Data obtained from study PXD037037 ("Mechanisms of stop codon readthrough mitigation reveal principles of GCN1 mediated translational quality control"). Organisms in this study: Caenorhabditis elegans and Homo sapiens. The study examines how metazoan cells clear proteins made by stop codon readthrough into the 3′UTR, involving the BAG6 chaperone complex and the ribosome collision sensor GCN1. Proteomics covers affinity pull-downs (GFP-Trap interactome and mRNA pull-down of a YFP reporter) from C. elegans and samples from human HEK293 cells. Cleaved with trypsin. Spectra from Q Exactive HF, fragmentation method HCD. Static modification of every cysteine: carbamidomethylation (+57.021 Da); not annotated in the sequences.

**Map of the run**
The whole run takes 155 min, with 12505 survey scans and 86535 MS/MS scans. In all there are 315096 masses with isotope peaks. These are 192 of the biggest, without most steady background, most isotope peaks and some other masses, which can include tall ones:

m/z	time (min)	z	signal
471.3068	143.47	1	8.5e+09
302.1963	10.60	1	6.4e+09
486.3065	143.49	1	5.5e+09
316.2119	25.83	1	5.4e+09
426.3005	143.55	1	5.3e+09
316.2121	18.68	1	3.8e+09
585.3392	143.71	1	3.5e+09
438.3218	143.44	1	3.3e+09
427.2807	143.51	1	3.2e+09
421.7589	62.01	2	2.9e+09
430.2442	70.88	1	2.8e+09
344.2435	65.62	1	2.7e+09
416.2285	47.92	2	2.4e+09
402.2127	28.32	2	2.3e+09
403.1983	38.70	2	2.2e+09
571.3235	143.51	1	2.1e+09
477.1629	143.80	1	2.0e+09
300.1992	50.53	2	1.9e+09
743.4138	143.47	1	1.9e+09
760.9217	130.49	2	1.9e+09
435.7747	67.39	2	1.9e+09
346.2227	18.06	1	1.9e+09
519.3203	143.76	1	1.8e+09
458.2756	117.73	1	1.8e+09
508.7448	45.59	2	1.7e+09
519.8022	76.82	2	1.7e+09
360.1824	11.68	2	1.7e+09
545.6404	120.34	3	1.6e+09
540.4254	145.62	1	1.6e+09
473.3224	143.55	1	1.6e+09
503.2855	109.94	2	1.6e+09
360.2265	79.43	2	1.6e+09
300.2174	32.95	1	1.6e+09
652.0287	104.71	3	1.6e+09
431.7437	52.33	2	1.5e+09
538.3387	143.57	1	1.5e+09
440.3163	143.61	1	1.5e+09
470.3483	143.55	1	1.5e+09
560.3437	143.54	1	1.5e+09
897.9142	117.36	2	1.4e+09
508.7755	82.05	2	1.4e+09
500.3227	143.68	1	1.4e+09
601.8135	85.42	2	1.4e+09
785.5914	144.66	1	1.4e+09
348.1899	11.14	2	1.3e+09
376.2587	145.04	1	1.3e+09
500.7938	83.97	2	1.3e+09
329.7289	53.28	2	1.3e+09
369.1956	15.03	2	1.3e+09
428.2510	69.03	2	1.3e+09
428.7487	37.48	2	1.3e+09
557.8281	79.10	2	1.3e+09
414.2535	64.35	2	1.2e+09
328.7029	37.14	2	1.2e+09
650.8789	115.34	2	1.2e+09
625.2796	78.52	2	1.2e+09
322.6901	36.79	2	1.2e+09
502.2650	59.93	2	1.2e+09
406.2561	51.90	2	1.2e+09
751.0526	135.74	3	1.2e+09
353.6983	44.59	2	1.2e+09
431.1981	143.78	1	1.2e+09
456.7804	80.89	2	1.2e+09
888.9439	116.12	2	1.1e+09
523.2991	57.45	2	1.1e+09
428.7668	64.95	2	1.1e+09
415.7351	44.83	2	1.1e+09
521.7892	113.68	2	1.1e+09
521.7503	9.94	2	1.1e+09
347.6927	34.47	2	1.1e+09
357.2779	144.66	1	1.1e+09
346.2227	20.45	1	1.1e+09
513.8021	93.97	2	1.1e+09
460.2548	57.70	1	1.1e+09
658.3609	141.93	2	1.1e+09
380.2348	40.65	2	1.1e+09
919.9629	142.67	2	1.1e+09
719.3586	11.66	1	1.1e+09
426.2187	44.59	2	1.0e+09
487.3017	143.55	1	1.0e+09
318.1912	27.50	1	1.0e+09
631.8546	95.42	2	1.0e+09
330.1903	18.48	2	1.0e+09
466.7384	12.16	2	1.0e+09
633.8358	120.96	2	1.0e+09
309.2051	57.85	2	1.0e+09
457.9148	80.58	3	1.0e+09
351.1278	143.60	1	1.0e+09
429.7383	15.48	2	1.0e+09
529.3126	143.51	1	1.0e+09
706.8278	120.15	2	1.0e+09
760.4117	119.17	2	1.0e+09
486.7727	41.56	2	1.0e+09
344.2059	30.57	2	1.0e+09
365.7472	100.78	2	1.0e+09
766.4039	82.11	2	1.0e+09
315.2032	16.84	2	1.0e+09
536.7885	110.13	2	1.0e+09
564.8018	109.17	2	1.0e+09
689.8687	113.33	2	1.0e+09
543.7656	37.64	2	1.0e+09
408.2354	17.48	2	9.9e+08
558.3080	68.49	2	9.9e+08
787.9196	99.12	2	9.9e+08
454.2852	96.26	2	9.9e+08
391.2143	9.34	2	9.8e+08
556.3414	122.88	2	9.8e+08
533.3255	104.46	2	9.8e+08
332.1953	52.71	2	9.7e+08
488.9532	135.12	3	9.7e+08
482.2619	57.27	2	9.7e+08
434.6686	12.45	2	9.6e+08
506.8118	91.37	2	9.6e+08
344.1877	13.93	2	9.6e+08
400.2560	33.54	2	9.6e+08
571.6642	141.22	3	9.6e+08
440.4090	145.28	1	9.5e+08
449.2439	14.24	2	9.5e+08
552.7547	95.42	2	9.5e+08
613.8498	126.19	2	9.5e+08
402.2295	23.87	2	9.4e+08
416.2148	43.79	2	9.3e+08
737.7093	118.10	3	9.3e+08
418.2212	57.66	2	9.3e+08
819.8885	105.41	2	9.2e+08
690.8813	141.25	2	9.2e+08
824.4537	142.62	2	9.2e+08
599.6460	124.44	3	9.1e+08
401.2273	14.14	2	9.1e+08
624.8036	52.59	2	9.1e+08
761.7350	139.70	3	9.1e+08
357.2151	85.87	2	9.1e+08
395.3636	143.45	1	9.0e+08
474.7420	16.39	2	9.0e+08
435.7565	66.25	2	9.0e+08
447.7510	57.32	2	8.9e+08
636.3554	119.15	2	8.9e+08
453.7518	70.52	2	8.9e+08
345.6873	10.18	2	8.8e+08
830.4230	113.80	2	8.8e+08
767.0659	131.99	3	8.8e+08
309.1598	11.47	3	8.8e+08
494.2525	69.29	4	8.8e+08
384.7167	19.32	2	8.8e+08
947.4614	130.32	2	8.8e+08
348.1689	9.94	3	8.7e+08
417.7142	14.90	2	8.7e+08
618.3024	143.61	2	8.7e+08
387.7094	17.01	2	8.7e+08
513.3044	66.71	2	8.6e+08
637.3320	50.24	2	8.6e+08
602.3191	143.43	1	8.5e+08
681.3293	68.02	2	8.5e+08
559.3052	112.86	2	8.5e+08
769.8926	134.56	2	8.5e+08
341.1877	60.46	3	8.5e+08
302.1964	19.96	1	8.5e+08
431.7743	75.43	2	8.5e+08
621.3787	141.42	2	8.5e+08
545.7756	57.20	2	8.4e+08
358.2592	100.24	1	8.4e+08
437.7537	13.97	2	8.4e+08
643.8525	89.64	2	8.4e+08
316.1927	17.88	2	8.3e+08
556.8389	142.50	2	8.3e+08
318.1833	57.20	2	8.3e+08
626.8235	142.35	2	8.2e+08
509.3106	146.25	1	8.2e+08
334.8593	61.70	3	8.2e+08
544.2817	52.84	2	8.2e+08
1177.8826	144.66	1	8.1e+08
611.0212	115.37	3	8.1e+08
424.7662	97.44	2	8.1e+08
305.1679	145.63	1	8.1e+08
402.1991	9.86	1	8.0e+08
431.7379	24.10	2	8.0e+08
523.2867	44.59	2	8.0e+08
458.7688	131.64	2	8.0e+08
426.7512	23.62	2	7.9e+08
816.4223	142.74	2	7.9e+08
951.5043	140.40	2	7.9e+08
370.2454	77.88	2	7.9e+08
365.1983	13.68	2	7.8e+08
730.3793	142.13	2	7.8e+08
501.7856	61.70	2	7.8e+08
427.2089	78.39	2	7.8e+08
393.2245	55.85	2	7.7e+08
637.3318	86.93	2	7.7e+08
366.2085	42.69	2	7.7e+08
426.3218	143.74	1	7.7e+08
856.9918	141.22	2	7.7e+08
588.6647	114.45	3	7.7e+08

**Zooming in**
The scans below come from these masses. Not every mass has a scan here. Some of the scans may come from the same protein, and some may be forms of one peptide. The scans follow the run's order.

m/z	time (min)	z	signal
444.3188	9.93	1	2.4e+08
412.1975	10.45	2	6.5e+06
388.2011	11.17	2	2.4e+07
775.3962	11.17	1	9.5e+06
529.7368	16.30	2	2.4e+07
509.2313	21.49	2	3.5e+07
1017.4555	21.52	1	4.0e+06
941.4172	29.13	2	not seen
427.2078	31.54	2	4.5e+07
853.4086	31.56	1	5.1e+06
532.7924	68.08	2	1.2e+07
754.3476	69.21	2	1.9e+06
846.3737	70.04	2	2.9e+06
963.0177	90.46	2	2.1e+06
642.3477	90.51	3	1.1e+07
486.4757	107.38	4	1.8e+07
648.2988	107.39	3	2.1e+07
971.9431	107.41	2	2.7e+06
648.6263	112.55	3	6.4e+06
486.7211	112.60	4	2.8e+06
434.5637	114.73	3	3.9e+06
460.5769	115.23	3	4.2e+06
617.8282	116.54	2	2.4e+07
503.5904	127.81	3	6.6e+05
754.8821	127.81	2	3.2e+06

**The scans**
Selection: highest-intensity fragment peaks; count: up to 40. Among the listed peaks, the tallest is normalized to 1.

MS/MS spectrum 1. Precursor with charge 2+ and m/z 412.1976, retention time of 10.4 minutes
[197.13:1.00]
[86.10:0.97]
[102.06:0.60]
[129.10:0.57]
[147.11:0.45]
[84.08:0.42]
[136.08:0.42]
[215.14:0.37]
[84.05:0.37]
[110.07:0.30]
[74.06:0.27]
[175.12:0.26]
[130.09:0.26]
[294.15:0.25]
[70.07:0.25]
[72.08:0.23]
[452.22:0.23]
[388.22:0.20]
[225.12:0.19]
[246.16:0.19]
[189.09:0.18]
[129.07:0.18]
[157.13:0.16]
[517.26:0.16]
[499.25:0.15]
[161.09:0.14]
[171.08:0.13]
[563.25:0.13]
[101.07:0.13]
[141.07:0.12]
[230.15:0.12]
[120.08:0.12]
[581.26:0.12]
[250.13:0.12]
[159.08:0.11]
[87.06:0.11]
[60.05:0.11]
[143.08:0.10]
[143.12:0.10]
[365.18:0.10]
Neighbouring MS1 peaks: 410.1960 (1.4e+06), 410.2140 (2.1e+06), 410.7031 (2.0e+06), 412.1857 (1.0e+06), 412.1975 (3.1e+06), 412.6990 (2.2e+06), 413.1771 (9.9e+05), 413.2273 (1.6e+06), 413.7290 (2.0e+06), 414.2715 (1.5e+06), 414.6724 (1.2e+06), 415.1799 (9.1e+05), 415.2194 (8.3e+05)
Sequences that fit: {"ELESAM[Oxidation]K": "probable"}
Peak assignments: Imm-S at 60.05, Imm-E-18 at 84.05, Imm-K-17 at 84.08, Imm-L/I at 86.10, a1 at 102.06, y1-18 at 129.10, y1-17 at 130.09, y1 at 147.11, a2 at 215.14, b2-18 at 225.12, y2-64 at 230.15, y2 at 294.15, y3 at 365.18, y4-64 at 388.22, y4 at 452.22, y5-64 at 517.26, y5-18 at 563.25, y5 at 581.26

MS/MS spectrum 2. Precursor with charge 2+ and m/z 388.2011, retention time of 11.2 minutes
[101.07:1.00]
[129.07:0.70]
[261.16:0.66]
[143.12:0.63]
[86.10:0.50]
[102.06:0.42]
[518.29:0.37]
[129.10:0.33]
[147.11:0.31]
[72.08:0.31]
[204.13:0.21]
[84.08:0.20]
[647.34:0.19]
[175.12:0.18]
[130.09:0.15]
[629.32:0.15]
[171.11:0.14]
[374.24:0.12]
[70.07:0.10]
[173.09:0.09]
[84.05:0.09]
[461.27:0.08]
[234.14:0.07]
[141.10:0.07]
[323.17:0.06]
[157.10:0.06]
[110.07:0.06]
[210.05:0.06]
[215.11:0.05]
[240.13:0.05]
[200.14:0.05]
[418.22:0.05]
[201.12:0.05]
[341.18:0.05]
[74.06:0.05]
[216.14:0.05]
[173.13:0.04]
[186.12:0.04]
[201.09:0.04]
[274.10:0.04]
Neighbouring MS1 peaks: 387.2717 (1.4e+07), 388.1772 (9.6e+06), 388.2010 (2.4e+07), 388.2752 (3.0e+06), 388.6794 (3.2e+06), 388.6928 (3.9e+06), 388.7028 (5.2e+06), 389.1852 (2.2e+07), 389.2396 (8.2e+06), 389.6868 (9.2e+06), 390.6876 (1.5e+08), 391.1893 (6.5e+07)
Sequences that fit: {"GAEGSLGGK": "confident"}
Peak assignments: Imm-E-18 at 84.05, Imm-K-17 at 84.08, Imm-L/I at 86.10, a2 at 101.07, Imm-E at 102.06, b2 at 129.07, y1-18 at 129.10, y1-17 at 130.09, int(LG-28) at 143.12, y1 at 147.11, int(LG) at 171.11, int(AE-28) at 173.09, int(SL-28) at 173.13, y2-18 at 186.12, int(AE) at 201.09, int(SL) at 201.12, y2 at 204.13, y3 at 261.16, int(EGS) at 274.10, y4 at 374.24, y5 at 461.27, y6 at 518.29, y7-18 at 629.32, y7 at 647.34

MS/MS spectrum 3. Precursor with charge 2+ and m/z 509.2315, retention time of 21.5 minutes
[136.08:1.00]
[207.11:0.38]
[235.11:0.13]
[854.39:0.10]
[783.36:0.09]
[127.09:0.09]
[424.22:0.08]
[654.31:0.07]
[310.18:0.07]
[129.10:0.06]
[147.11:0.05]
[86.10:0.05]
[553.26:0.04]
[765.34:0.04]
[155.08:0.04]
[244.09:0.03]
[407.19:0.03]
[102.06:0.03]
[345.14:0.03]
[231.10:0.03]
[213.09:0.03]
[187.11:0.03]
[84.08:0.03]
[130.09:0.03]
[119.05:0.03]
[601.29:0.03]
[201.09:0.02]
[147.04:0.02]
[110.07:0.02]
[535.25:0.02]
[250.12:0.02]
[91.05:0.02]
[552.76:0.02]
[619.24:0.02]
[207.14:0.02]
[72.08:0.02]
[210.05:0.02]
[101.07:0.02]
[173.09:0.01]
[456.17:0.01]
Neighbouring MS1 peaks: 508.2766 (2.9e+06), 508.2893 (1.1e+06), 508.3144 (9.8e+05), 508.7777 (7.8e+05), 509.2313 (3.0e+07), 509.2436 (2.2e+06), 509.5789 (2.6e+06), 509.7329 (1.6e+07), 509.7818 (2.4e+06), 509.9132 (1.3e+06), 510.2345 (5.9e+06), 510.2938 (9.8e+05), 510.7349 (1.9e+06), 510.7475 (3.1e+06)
Sequences that fit: {"YAETENYK": "confident"}
Peak assignments: Imm-K-17 at 84.08, Imm-E at 102.06, y1-18 at 129.10, y1-17 at 130.09, Imm-Y at 136.08, y1 at 147.11, int(AE-28) at 173.09, int(AE) at 201.09, a2 at 207.11, int(ET-18) at 213.09, int(ET) at 231.10, b2 at 235.11, int(EN) at 244.09, y2 at 310.18, int(TEN) at 345.14, y3-17 at 407.19, y3 at 424.22, y4-18 at 535.25, y4 at 553.26, y5 at 654.31, y6-18 at 765.34, y6 at 783.36, y7 at 854.39

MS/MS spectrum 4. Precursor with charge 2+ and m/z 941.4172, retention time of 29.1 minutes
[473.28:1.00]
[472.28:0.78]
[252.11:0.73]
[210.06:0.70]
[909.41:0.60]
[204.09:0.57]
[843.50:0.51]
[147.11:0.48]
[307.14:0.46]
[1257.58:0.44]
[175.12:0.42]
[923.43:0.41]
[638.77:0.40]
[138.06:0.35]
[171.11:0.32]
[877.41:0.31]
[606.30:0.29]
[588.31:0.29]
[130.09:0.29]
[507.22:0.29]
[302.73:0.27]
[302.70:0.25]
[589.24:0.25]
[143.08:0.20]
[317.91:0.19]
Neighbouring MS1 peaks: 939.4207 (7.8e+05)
Sequences that fit: not identified

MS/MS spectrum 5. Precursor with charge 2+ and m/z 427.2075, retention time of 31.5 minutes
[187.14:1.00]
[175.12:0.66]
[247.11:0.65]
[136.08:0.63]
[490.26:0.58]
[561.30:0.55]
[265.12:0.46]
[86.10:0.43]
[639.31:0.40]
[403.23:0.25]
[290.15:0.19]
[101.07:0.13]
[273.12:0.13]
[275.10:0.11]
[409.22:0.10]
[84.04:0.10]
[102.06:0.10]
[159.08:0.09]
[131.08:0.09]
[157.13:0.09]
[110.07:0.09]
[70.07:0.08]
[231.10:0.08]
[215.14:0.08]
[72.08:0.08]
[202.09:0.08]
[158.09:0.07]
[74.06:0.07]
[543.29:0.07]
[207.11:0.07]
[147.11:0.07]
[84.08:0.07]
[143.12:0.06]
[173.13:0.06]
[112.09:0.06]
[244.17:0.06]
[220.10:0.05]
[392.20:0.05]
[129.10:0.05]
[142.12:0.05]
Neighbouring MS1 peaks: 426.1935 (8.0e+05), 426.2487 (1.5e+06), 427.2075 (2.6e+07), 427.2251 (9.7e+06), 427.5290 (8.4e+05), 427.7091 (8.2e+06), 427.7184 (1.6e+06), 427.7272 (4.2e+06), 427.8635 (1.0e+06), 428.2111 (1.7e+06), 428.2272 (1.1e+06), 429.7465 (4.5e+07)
Sequences that fit: {"EYASLDR": "confident"}
Peak assignments: Imm-E-18 at 84.04, Imm-L/I at 86.10, a1 at 102.06, Imm-R-17 at 112.09, int(AS-28) at 131.08, Imm-Y at 136.08, y1-17 at 158.09, int(AS) at 159.08, y1 at 175.12, a2 at 265.12, y2-17 at 273.12, b2-18 at 275.10, y2 at 290.15, y3 at 403.23, y4 at 490.26, y5-18 at 543.29, y5 at 561.30

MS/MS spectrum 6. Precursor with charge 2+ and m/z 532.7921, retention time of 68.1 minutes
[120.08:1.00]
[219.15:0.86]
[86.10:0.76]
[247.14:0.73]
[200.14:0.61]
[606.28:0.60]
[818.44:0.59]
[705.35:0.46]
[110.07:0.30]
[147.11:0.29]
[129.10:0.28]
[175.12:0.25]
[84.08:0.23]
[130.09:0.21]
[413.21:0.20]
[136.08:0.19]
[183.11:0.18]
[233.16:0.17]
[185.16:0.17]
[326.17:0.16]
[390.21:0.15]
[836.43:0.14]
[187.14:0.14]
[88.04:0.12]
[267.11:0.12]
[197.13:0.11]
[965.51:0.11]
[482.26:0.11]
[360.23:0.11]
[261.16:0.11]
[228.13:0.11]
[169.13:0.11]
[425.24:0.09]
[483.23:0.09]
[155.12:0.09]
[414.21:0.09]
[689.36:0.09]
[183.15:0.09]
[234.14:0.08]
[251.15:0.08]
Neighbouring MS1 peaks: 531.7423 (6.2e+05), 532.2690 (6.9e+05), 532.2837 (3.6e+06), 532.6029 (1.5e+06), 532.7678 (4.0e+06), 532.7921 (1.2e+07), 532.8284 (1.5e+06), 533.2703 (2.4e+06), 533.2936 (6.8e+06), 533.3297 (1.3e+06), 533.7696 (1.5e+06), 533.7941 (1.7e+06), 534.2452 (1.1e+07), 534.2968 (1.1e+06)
Sequences that fit: none found

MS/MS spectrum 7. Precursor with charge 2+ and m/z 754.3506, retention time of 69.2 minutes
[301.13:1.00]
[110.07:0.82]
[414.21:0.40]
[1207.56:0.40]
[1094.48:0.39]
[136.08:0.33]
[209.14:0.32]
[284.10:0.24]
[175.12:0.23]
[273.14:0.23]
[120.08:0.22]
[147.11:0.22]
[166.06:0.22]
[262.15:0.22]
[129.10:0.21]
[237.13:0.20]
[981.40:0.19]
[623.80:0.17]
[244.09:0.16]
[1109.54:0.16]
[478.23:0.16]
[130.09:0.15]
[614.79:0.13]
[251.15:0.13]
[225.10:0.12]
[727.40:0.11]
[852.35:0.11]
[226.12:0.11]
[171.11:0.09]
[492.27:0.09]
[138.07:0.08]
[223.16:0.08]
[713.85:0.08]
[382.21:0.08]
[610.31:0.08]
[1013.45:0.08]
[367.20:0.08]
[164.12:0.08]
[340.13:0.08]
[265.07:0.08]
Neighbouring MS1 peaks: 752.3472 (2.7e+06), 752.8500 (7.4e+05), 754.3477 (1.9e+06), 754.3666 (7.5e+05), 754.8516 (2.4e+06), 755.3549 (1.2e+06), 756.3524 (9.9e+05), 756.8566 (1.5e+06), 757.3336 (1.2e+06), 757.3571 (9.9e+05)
Sequences that fit: {"YHLLEMQDSESR": "confident"}
Peak assignments: Imm-H at 110.07, Imm-Y at 136.08, y1 at 175.12, int(HL-28) at 223.16, int(QD) at 244.09, int(HL) at 251.15, y2 at 262.15, a2 at 273.14, b2 at 301.13, b3 at 414.21, y4 at 478.23, y7 at 852.35, y8 at 981.40, y9 at 1094.48, y10 at 1207.56

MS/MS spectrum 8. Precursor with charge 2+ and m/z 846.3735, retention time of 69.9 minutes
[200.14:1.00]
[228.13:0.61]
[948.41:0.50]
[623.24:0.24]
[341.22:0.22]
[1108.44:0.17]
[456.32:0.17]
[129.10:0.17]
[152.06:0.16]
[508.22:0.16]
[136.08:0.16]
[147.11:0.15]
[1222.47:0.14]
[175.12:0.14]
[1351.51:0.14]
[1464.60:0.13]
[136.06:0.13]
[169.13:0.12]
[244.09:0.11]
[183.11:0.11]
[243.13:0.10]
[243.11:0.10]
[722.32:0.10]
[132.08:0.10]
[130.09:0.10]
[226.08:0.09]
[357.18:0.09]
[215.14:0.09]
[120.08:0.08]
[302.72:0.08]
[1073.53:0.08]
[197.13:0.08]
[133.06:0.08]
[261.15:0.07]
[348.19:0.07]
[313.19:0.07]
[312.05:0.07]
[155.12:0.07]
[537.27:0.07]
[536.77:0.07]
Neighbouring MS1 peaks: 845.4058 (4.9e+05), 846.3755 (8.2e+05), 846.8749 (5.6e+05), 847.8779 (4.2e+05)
Sequences that fit: {"NILENCPEVDCSNK": "confident"}
Peak assignments: y1-18 at 129.10, y1-17 at 130.09, y1 at 147.11, a2 at 200.14, int(LE-28) at 215.14, int(EN-18) at 226.08, b2 at 228.13, int(LE) at 243.13, int(EN) at 244.09, y2 at 261.15, b3 at 341.22, y3 at 348.19, int(LEN) at 357.18, y4 at 508.22, y5 at 623.24, y6 at 722.32, y8 at 948.41, y9 at 1108.44, y10 at 1222.47, y11 at 1351.51, y12 at 1464.60

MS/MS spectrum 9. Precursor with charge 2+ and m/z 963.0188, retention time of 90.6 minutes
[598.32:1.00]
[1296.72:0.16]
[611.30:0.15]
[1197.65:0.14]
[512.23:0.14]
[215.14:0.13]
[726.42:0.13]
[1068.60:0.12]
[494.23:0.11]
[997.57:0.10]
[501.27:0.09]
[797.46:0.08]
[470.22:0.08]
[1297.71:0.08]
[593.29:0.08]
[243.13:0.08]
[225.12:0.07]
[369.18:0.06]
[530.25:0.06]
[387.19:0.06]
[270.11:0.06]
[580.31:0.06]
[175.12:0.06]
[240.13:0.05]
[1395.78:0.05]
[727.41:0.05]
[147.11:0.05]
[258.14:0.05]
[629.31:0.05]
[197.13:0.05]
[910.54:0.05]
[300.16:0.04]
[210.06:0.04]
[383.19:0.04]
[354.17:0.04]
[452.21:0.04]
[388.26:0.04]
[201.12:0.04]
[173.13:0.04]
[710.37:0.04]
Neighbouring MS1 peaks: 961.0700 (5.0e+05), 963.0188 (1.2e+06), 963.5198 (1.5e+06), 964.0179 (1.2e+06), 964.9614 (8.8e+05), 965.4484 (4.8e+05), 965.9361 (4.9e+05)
Sequences that fit: {"ELEGTVVEASLAKPPQEK": "confident"}
Peak assignments: y1 at 147.11, int(TV-28) at 173.13, int(TV) at 201.12, a2 at 215.14, b2-18 at 225.12, b2 at 243.13, y2-18 at 258.14, int(LEG) at 300.16, b3-18 at 354.17, y3-17 at 387.19, int(PPQE) at 452.21, y4 at 501.27, b5-18 at 512.23, b5 at 530.25, y5-18 at 580.31, y5 at 598.32, b6-18 at 611.30, b6 at 629.31, b7-18 at 710.37, y6 at 726.42, y7 at 797.46, y8 at 910.54, y9 at 997.57, y10 at 1068.60, y11 at 1197.65, y12 at 1296.72, y13 at 1395.78

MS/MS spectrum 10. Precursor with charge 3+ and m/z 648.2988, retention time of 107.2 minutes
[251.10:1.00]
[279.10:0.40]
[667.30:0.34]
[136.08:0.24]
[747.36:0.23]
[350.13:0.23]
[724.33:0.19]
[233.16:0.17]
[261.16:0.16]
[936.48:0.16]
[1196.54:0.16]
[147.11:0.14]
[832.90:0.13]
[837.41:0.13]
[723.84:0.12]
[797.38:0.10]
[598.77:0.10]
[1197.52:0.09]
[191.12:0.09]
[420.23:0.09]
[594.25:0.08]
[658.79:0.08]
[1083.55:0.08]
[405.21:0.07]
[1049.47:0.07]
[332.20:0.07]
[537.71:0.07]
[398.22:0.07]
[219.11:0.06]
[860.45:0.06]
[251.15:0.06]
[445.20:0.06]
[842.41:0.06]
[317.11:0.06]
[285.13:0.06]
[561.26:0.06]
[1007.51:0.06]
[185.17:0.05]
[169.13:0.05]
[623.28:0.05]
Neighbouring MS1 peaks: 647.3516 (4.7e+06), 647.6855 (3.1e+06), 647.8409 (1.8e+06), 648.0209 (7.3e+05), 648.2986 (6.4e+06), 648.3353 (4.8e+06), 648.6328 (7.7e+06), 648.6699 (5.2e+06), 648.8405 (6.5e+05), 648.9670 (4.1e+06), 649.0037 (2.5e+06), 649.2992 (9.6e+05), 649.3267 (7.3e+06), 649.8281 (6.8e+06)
Sequences that fit: {"DYAFIHFNERDDCLK": "confident"}
Peak assignments: Imm-Y at 136.08, y1 at 147.11, int(AF-28) at 191.12, int(AF) at 219.11, a2 at 251.10, int(IH) at 251.15, b2 at 279.10, int(HF) at 285.13, b3 at 350.13, int(FIH) at 398.22, y3 at 420.23, y9(2+) at 598.77, y10-17(2+) at 658.79, y10(2+) at 667.30, y11(2+) at 723.84, y12(2+) at 797.38, y13(2+) at 832.90, y8 at 1049.47, y9 at 1196.54
Likely also present: IEEHNTLVFIVSNDANK/3 at m/z 648.34, with y2 at 261.16, y3 at 332.20, y5 at 561.26, y7 at 747.36, b7 at 837.41, y8 at 860.45, b8 at 936.48, y9 at 1007.51, b9 at 1083.55

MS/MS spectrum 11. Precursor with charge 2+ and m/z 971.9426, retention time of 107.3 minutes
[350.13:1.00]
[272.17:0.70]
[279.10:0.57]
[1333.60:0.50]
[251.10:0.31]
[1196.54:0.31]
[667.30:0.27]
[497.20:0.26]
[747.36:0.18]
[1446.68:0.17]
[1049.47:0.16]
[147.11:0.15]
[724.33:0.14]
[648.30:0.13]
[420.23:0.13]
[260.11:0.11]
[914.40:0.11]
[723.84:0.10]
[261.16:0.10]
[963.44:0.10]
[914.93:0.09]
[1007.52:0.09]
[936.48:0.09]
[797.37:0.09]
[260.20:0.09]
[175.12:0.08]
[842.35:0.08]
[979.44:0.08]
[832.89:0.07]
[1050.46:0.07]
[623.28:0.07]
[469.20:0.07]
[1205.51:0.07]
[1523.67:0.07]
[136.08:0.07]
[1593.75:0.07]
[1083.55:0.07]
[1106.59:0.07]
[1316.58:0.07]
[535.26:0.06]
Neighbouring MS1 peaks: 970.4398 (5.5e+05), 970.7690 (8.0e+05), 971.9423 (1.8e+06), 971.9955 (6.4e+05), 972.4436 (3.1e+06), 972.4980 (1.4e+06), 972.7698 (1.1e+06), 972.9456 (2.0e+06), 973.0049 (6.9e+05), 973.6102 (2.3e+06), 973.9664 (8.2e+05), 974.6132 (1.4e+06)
Same neutral mass as scan 10, at another charge and at about the same time. The peaks in common include scan 10's y1, y3, y8, y9, y10(2+), y11(2+), y12(2+) and y13(2+).
Sequences that fit: {"DYAFIHFNERDDCLK": "confident"}
Peak assignments: Imm-Y at 136.08, y1 at 147.11, a2 at 251.10, y2 at 260.20, b2 at 279.10, b3 at 350.13, y3 at 420.23, b4 at 497.20, y4 at 535.26, y10(2+) at 667.30, y11(2+) at 723.84, b6 at 747.36, y12(2+) at 797.37, y13(2+) at 832.89, b13(2+) at 842.35, precursor-17(2+) at 963.44, y8 at 1049.47, y9 at 1196.54, y10-17 at 1316.58, y10 at 1333.60, y11 at 1446.68, b12 at 1523.67, y12 at 1593.75
Likely also present: IEEHNTLVFIVSNDANK/2 at m/z 972.00, with y2 at 261.16, b5 at 623.28, y6 at 648.30, b8 at 936.48, y9 at 1007.52, b9 at 1083.55, y10 at 1106.59

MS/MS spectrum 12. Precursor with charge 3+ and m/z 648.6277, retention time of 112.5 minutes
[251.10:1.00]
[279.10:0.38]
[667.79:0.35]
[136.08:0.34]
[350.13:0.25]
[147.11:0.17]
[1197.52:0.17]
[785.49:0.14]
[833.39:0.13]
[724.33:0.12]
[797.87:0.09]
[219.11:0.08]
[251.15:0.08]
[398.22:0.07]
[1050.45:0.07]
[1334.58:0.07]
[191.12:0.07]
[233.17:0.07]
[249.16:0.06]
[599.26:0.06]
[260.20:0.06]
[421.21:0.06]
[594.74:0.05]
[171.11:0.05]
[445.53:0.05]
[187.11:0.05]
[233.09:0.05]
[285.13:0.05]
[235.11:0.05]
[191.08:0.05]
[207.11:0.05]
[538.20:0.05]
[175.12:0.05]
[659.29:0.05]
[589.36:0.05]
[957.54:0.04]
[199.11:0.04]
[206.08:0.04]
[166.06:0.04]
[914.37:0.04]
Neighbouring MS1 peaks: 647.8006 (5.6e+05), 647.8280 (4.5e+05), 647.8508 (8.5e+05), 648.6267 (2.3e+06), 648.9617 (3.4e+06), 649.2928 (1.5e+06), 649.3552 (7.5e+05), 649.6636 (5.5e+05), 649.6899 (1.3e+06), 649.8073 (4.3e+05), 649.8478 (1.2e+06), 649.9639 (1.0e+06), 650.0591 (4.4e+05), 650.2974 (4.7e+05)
Relative to scan 10, this peptide measures about 0.99 Da heavier. Shared peaks include that scan's b2, b3 and y1. Moved by the same mass, divided by the ion's charge: scan 10's y8 to 1050.45, y9 to 1197.52, y9(2+) to 599.26, y10(2+) to 667.79, y11(2+) to 724.33.
Sequences that fit: {"DYAFIHFN[Deamidated]ERDDCLK": "probable"}
Peak assignments: Imm-Y at 136.08, y1 at 147.11, int(AF-28) at 191.12, int(YA-28) at 207.11, int(AF) at 219.11, int(YA) at 235.11, a2 at 251.10, y2 at 260.20, b2 at 279.10, int(HF) at 285.13, b3 at 350.13, int(FIH) at 398.22, y9(2+) at 599.26, y10(2+) at 667.79, y11(2+) at 724.33, y12(2+) at 797.87, y13(2+) at 833.39, y8 at 1050.45, y9 at 1197.52, y10 at 1334.58

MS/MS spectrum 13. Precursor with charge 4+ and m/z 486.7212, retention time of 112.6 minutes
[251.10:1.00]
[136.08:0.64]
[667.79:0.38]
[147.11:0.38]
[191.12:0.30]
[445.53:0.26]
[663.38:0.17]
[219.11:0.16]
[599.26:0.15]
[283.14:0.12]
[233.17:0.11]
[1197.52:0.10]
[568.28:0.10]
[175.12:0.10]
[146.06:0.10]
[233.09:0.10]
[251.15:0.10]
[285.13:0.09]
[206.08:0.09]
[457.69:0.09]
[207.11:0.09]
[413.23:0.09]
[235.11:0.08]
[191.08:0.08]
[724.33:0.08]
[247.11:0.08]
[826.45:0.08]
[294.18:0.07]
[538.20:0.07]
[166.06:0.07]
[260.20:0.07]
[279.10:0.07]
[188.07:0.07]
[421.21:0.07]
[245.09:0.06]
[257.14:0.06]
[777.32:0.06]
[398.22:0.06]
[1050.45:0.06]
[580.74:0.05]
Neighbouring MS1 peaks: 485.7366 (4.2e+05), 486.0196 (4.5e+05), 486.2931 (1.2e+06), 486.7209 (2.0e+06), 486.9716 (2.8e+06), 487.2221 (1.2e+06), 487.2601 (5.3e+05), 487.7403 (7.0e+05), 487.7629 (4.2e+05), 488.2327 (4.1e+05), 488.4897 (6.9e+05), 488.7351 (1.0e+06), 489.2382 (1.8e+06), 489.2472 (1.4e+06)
The same neutral mass as scan 12, in a different charge state and at about the same time. The peaks in common include that scan's b2, y1, y2, y8, y9, y9(2+), y10(2+) and y11(2+).
Sequences that fit: {"DYAFIHFN[Deamidated]ERDDCLK": "probable"}
Peak assignments: Imm-Y at 136.08, y1 at 147.11, int(AF-28) at 191.12, int(YA-28) at 207.11, int(AF) at 219.11, int(YA) at 235.11, a2 at 251.10, int(IH) at 251.15, int(HF-28) at 257.14, y2 at 260.20, b2 at 279.10, int(HF) at 285.13, int(FIH) at 398.22, y10(3+) at 445.53, y9(2+) at 599.26, y10(2+) at 667.79, y11(2+) at 724.33, y8 at 1050.45, y9 at 1197.52

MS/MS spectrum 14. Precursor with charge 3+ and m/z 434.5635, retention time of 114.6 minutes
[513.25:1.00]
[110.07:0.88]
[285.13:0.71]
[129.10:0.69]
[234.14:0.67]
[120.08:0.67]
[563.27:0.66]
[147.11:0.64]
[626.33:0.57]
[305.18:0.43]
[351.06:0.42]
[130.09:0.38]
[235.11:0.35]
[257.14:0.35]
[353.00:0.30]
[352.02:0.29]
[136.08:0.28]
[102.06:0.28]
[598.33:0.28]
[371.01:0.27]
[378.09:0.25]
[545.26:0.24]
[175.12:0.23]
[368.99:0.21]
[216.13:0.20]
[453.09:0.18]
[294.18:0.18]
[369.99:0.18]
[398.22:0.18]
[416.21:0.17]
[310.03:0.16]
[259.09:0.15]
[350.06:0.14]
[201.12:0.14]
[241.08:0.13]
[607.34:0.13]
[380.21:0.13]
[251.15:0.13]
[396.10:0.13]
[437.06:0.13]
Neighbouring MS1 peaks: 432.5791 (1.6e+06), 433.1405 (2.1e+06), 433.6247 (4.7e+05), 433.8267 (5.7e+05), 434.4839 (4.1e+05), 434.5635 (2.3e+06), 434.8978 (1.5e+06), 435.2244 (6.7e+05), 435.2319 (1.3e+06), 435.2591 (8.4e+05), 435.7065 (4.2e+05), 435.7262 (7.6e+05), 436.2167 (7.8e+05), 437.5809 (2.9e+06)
Sequences that fit: {"HFIDLIEEASK": "confident"}
Peak assignments: Imm-E at 102.06, Imm-H at 110.07, Imm-F at 120.08, y1-18 at 129.10, y1-17 at 130.09, y1 at 147.11, y2-18 at 216.13, y2 at 234.14, int(EE-18) at 241.08, a2 at 257.14, int(EE) at 259.09, b2 at 285.13, y3 at 305.18, b3-18 at 380.21, b3 at 398.22, y4-18 at 416.21, b4 at 513.25, y5-18 at 545.26, y5 at 563.27, a5 at 598.33, b5 at 626.33

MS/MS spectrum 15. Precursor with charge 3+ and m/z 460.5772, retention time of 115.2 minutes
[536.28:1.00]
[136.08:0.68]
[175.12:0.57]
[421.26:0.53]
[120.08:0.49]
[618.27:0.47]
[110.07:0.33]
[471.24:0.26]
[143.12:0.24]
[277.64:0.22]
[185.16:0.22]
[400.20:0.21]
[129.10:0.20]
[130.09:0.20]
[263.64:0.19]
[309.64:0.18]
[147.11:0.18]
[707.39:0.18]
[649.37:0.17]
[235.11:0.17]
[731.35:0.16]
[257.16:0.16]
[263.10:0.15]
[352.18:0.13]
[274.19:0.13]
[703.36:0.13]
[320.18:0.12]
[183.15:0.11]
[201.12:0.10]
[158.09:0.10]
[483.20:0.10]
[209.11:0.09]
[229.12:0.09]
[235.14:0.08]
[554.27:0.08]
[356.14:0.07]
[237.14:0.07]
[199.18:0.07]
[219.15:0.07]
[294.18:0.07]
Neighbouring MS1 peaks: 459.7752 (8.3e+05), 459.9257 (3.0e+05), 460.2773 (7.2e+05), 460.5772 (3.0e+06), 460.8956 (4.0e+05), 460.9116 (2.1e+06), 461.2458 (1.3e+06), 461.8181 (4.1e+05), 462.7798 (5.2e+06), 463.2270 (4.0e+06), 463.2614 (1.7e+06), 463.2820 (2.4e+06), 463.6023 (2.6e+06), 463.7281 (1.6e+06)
Sequences that fit: {"YVHAM[Oxidation]LLDFVR": "confident"}
Peak assignments: Imm-H at 110.07, Imm-F at 120.08, Imm-Y at 136.08, y1-17 at 158.09, y1 at 175.12, int(LD-28) at 201.12, int(LD) at 229.12, int(DF-28) at 235.11, a2 at 235.14, int(VH) at 237.14, y2-17 at 257.16, int(DF) at 263.10, y2 at 274.19, b5(2+) at 309.64, int(HAM[Oxidation]) at 356.14, b3 at 400.20, y3 at 421.26, b4 at 471.24, y4 at 536.28, b5-64 at 554.27, b5 at 618.27, y5 at 649.37, a6 at 703.36, b6 at 731.35

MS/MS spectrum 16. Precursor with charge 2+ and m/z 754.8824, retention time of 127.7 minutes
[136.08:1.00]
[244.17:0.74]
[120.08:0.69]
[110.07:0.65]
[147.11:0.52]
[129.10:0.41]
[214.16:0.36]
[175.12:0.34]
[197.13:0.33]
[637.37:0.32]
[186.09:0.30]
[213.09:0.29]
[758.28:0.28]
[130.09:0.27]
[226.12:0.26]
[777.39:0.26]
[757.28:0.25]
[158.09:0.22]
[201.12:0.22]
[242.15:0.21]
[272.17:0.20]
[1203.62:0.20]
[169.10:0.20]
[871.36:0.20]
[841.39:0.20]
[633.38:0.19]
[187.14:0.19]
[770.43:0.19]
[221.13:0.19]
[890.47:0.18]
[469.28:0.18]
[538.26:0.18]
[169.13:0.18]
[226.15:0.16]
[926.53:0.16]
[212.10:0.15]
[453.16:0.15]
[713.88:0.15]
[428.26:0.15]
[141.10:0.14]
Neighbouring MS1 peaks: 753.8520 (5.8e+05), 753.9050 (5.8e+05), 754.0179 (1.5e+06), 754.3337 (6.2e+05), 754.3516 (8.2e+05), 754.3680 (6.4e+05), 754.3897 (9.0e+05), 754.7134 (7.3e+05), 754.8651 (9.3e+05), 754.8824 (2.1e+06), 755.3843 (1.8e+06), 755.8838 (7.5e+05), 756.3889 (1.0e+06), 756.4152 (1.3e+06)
Sequences that fit: {"QLANQLFSDLGM[Oxidation]R": "probable"}
Peak assignments: Imm-F at 120.08, y1-17 at 158.09, y1 at 175.12, a2 at 214.16, b2 at 242.15, y4-64 at 428.26, b5-17 at 538.26, y7-64 at 777.39, y7 at 841.39, y8-64 at 890.47, y11-64 at 1203.62

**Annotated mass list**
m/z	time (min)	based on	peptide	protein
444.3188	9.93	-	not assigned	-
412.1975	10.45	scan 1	ELESAM[Oxidation]K	grd-5
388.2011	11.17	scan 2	GAEGSLGGK	grd-5
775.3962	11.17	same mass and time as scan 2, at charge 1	GAEGSLGGK	grd-5
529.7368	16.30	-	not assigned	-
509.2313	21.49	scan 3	YAETENYK	hrpr-1
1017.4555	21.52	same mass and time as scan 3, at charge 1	YAETENYK	hrpr-1
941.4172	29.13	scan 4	not assigned	-
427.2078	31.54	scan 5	EYASLDR	hrpr-1
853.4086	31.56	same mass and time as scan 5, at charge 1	EYASLDR	hrpr-1
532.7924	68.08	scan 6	not assigned	-
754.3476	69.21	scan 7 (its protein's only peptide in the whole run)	YHLLEMQDSESR	Uncharacterized protein (E3CTH4) (rests on one peptide)
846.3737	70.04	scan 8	NILENCPEVDCSNK	lact-9
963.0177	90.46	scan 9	ELEGTVVEASLAKPPQEK	hrpr-1
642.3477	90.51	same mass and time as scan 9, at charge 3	ELEGTVVEASLAKPPQEK	hrpr-1
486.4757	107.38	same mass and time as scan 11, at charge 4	DYAFIHFNERDDCLK	hrpr-1
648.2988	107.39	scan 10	DYAFIHFNERDDCLK	hrpr-1
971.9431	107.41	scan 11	DYAFIHFNERDDCLK	hrpr-1
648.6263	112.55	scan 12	DYAFIHFN[Deamidated]ERDDCLK	hrpr-1
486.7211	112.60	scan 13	DYAFIHFN[Deamidated]ERDDCLK	hrpr-1
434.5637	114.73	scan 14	HFIDLIEEASK	npp-6
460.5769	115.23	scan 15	YVHAM[Oxidation]LLDFVR	nhl-2
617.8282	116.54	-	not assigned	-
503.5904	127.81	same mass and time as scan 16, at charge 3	QLANQLFSDLGM[Oxidation]R	lact-9
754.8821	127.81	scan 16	QLANQLFSDLGM[Oxidation]R	lact-9

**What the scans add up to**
- Scans 1 and 2: 2 peptides of Ground-like domain-containing protein (grd-5, O16462). These scans cover residues 34-40 and 58-66 of its 102 residues.
- Scans 3, 5, 9, 10, 11, 12 and 13: 4 peptides of RRM domain-containing protein (hrpr-1, Q9NLD1). These scans cover residues 54-61, 399-405, 411-425 and 434-451 of its 611 residues.
- Scans 8 and 16: 2 peptides of Beta-lactamase-related domain-containing protein (lact-9, O62481). These scans cover residues 230-242 and 266-279 of its 407 residues.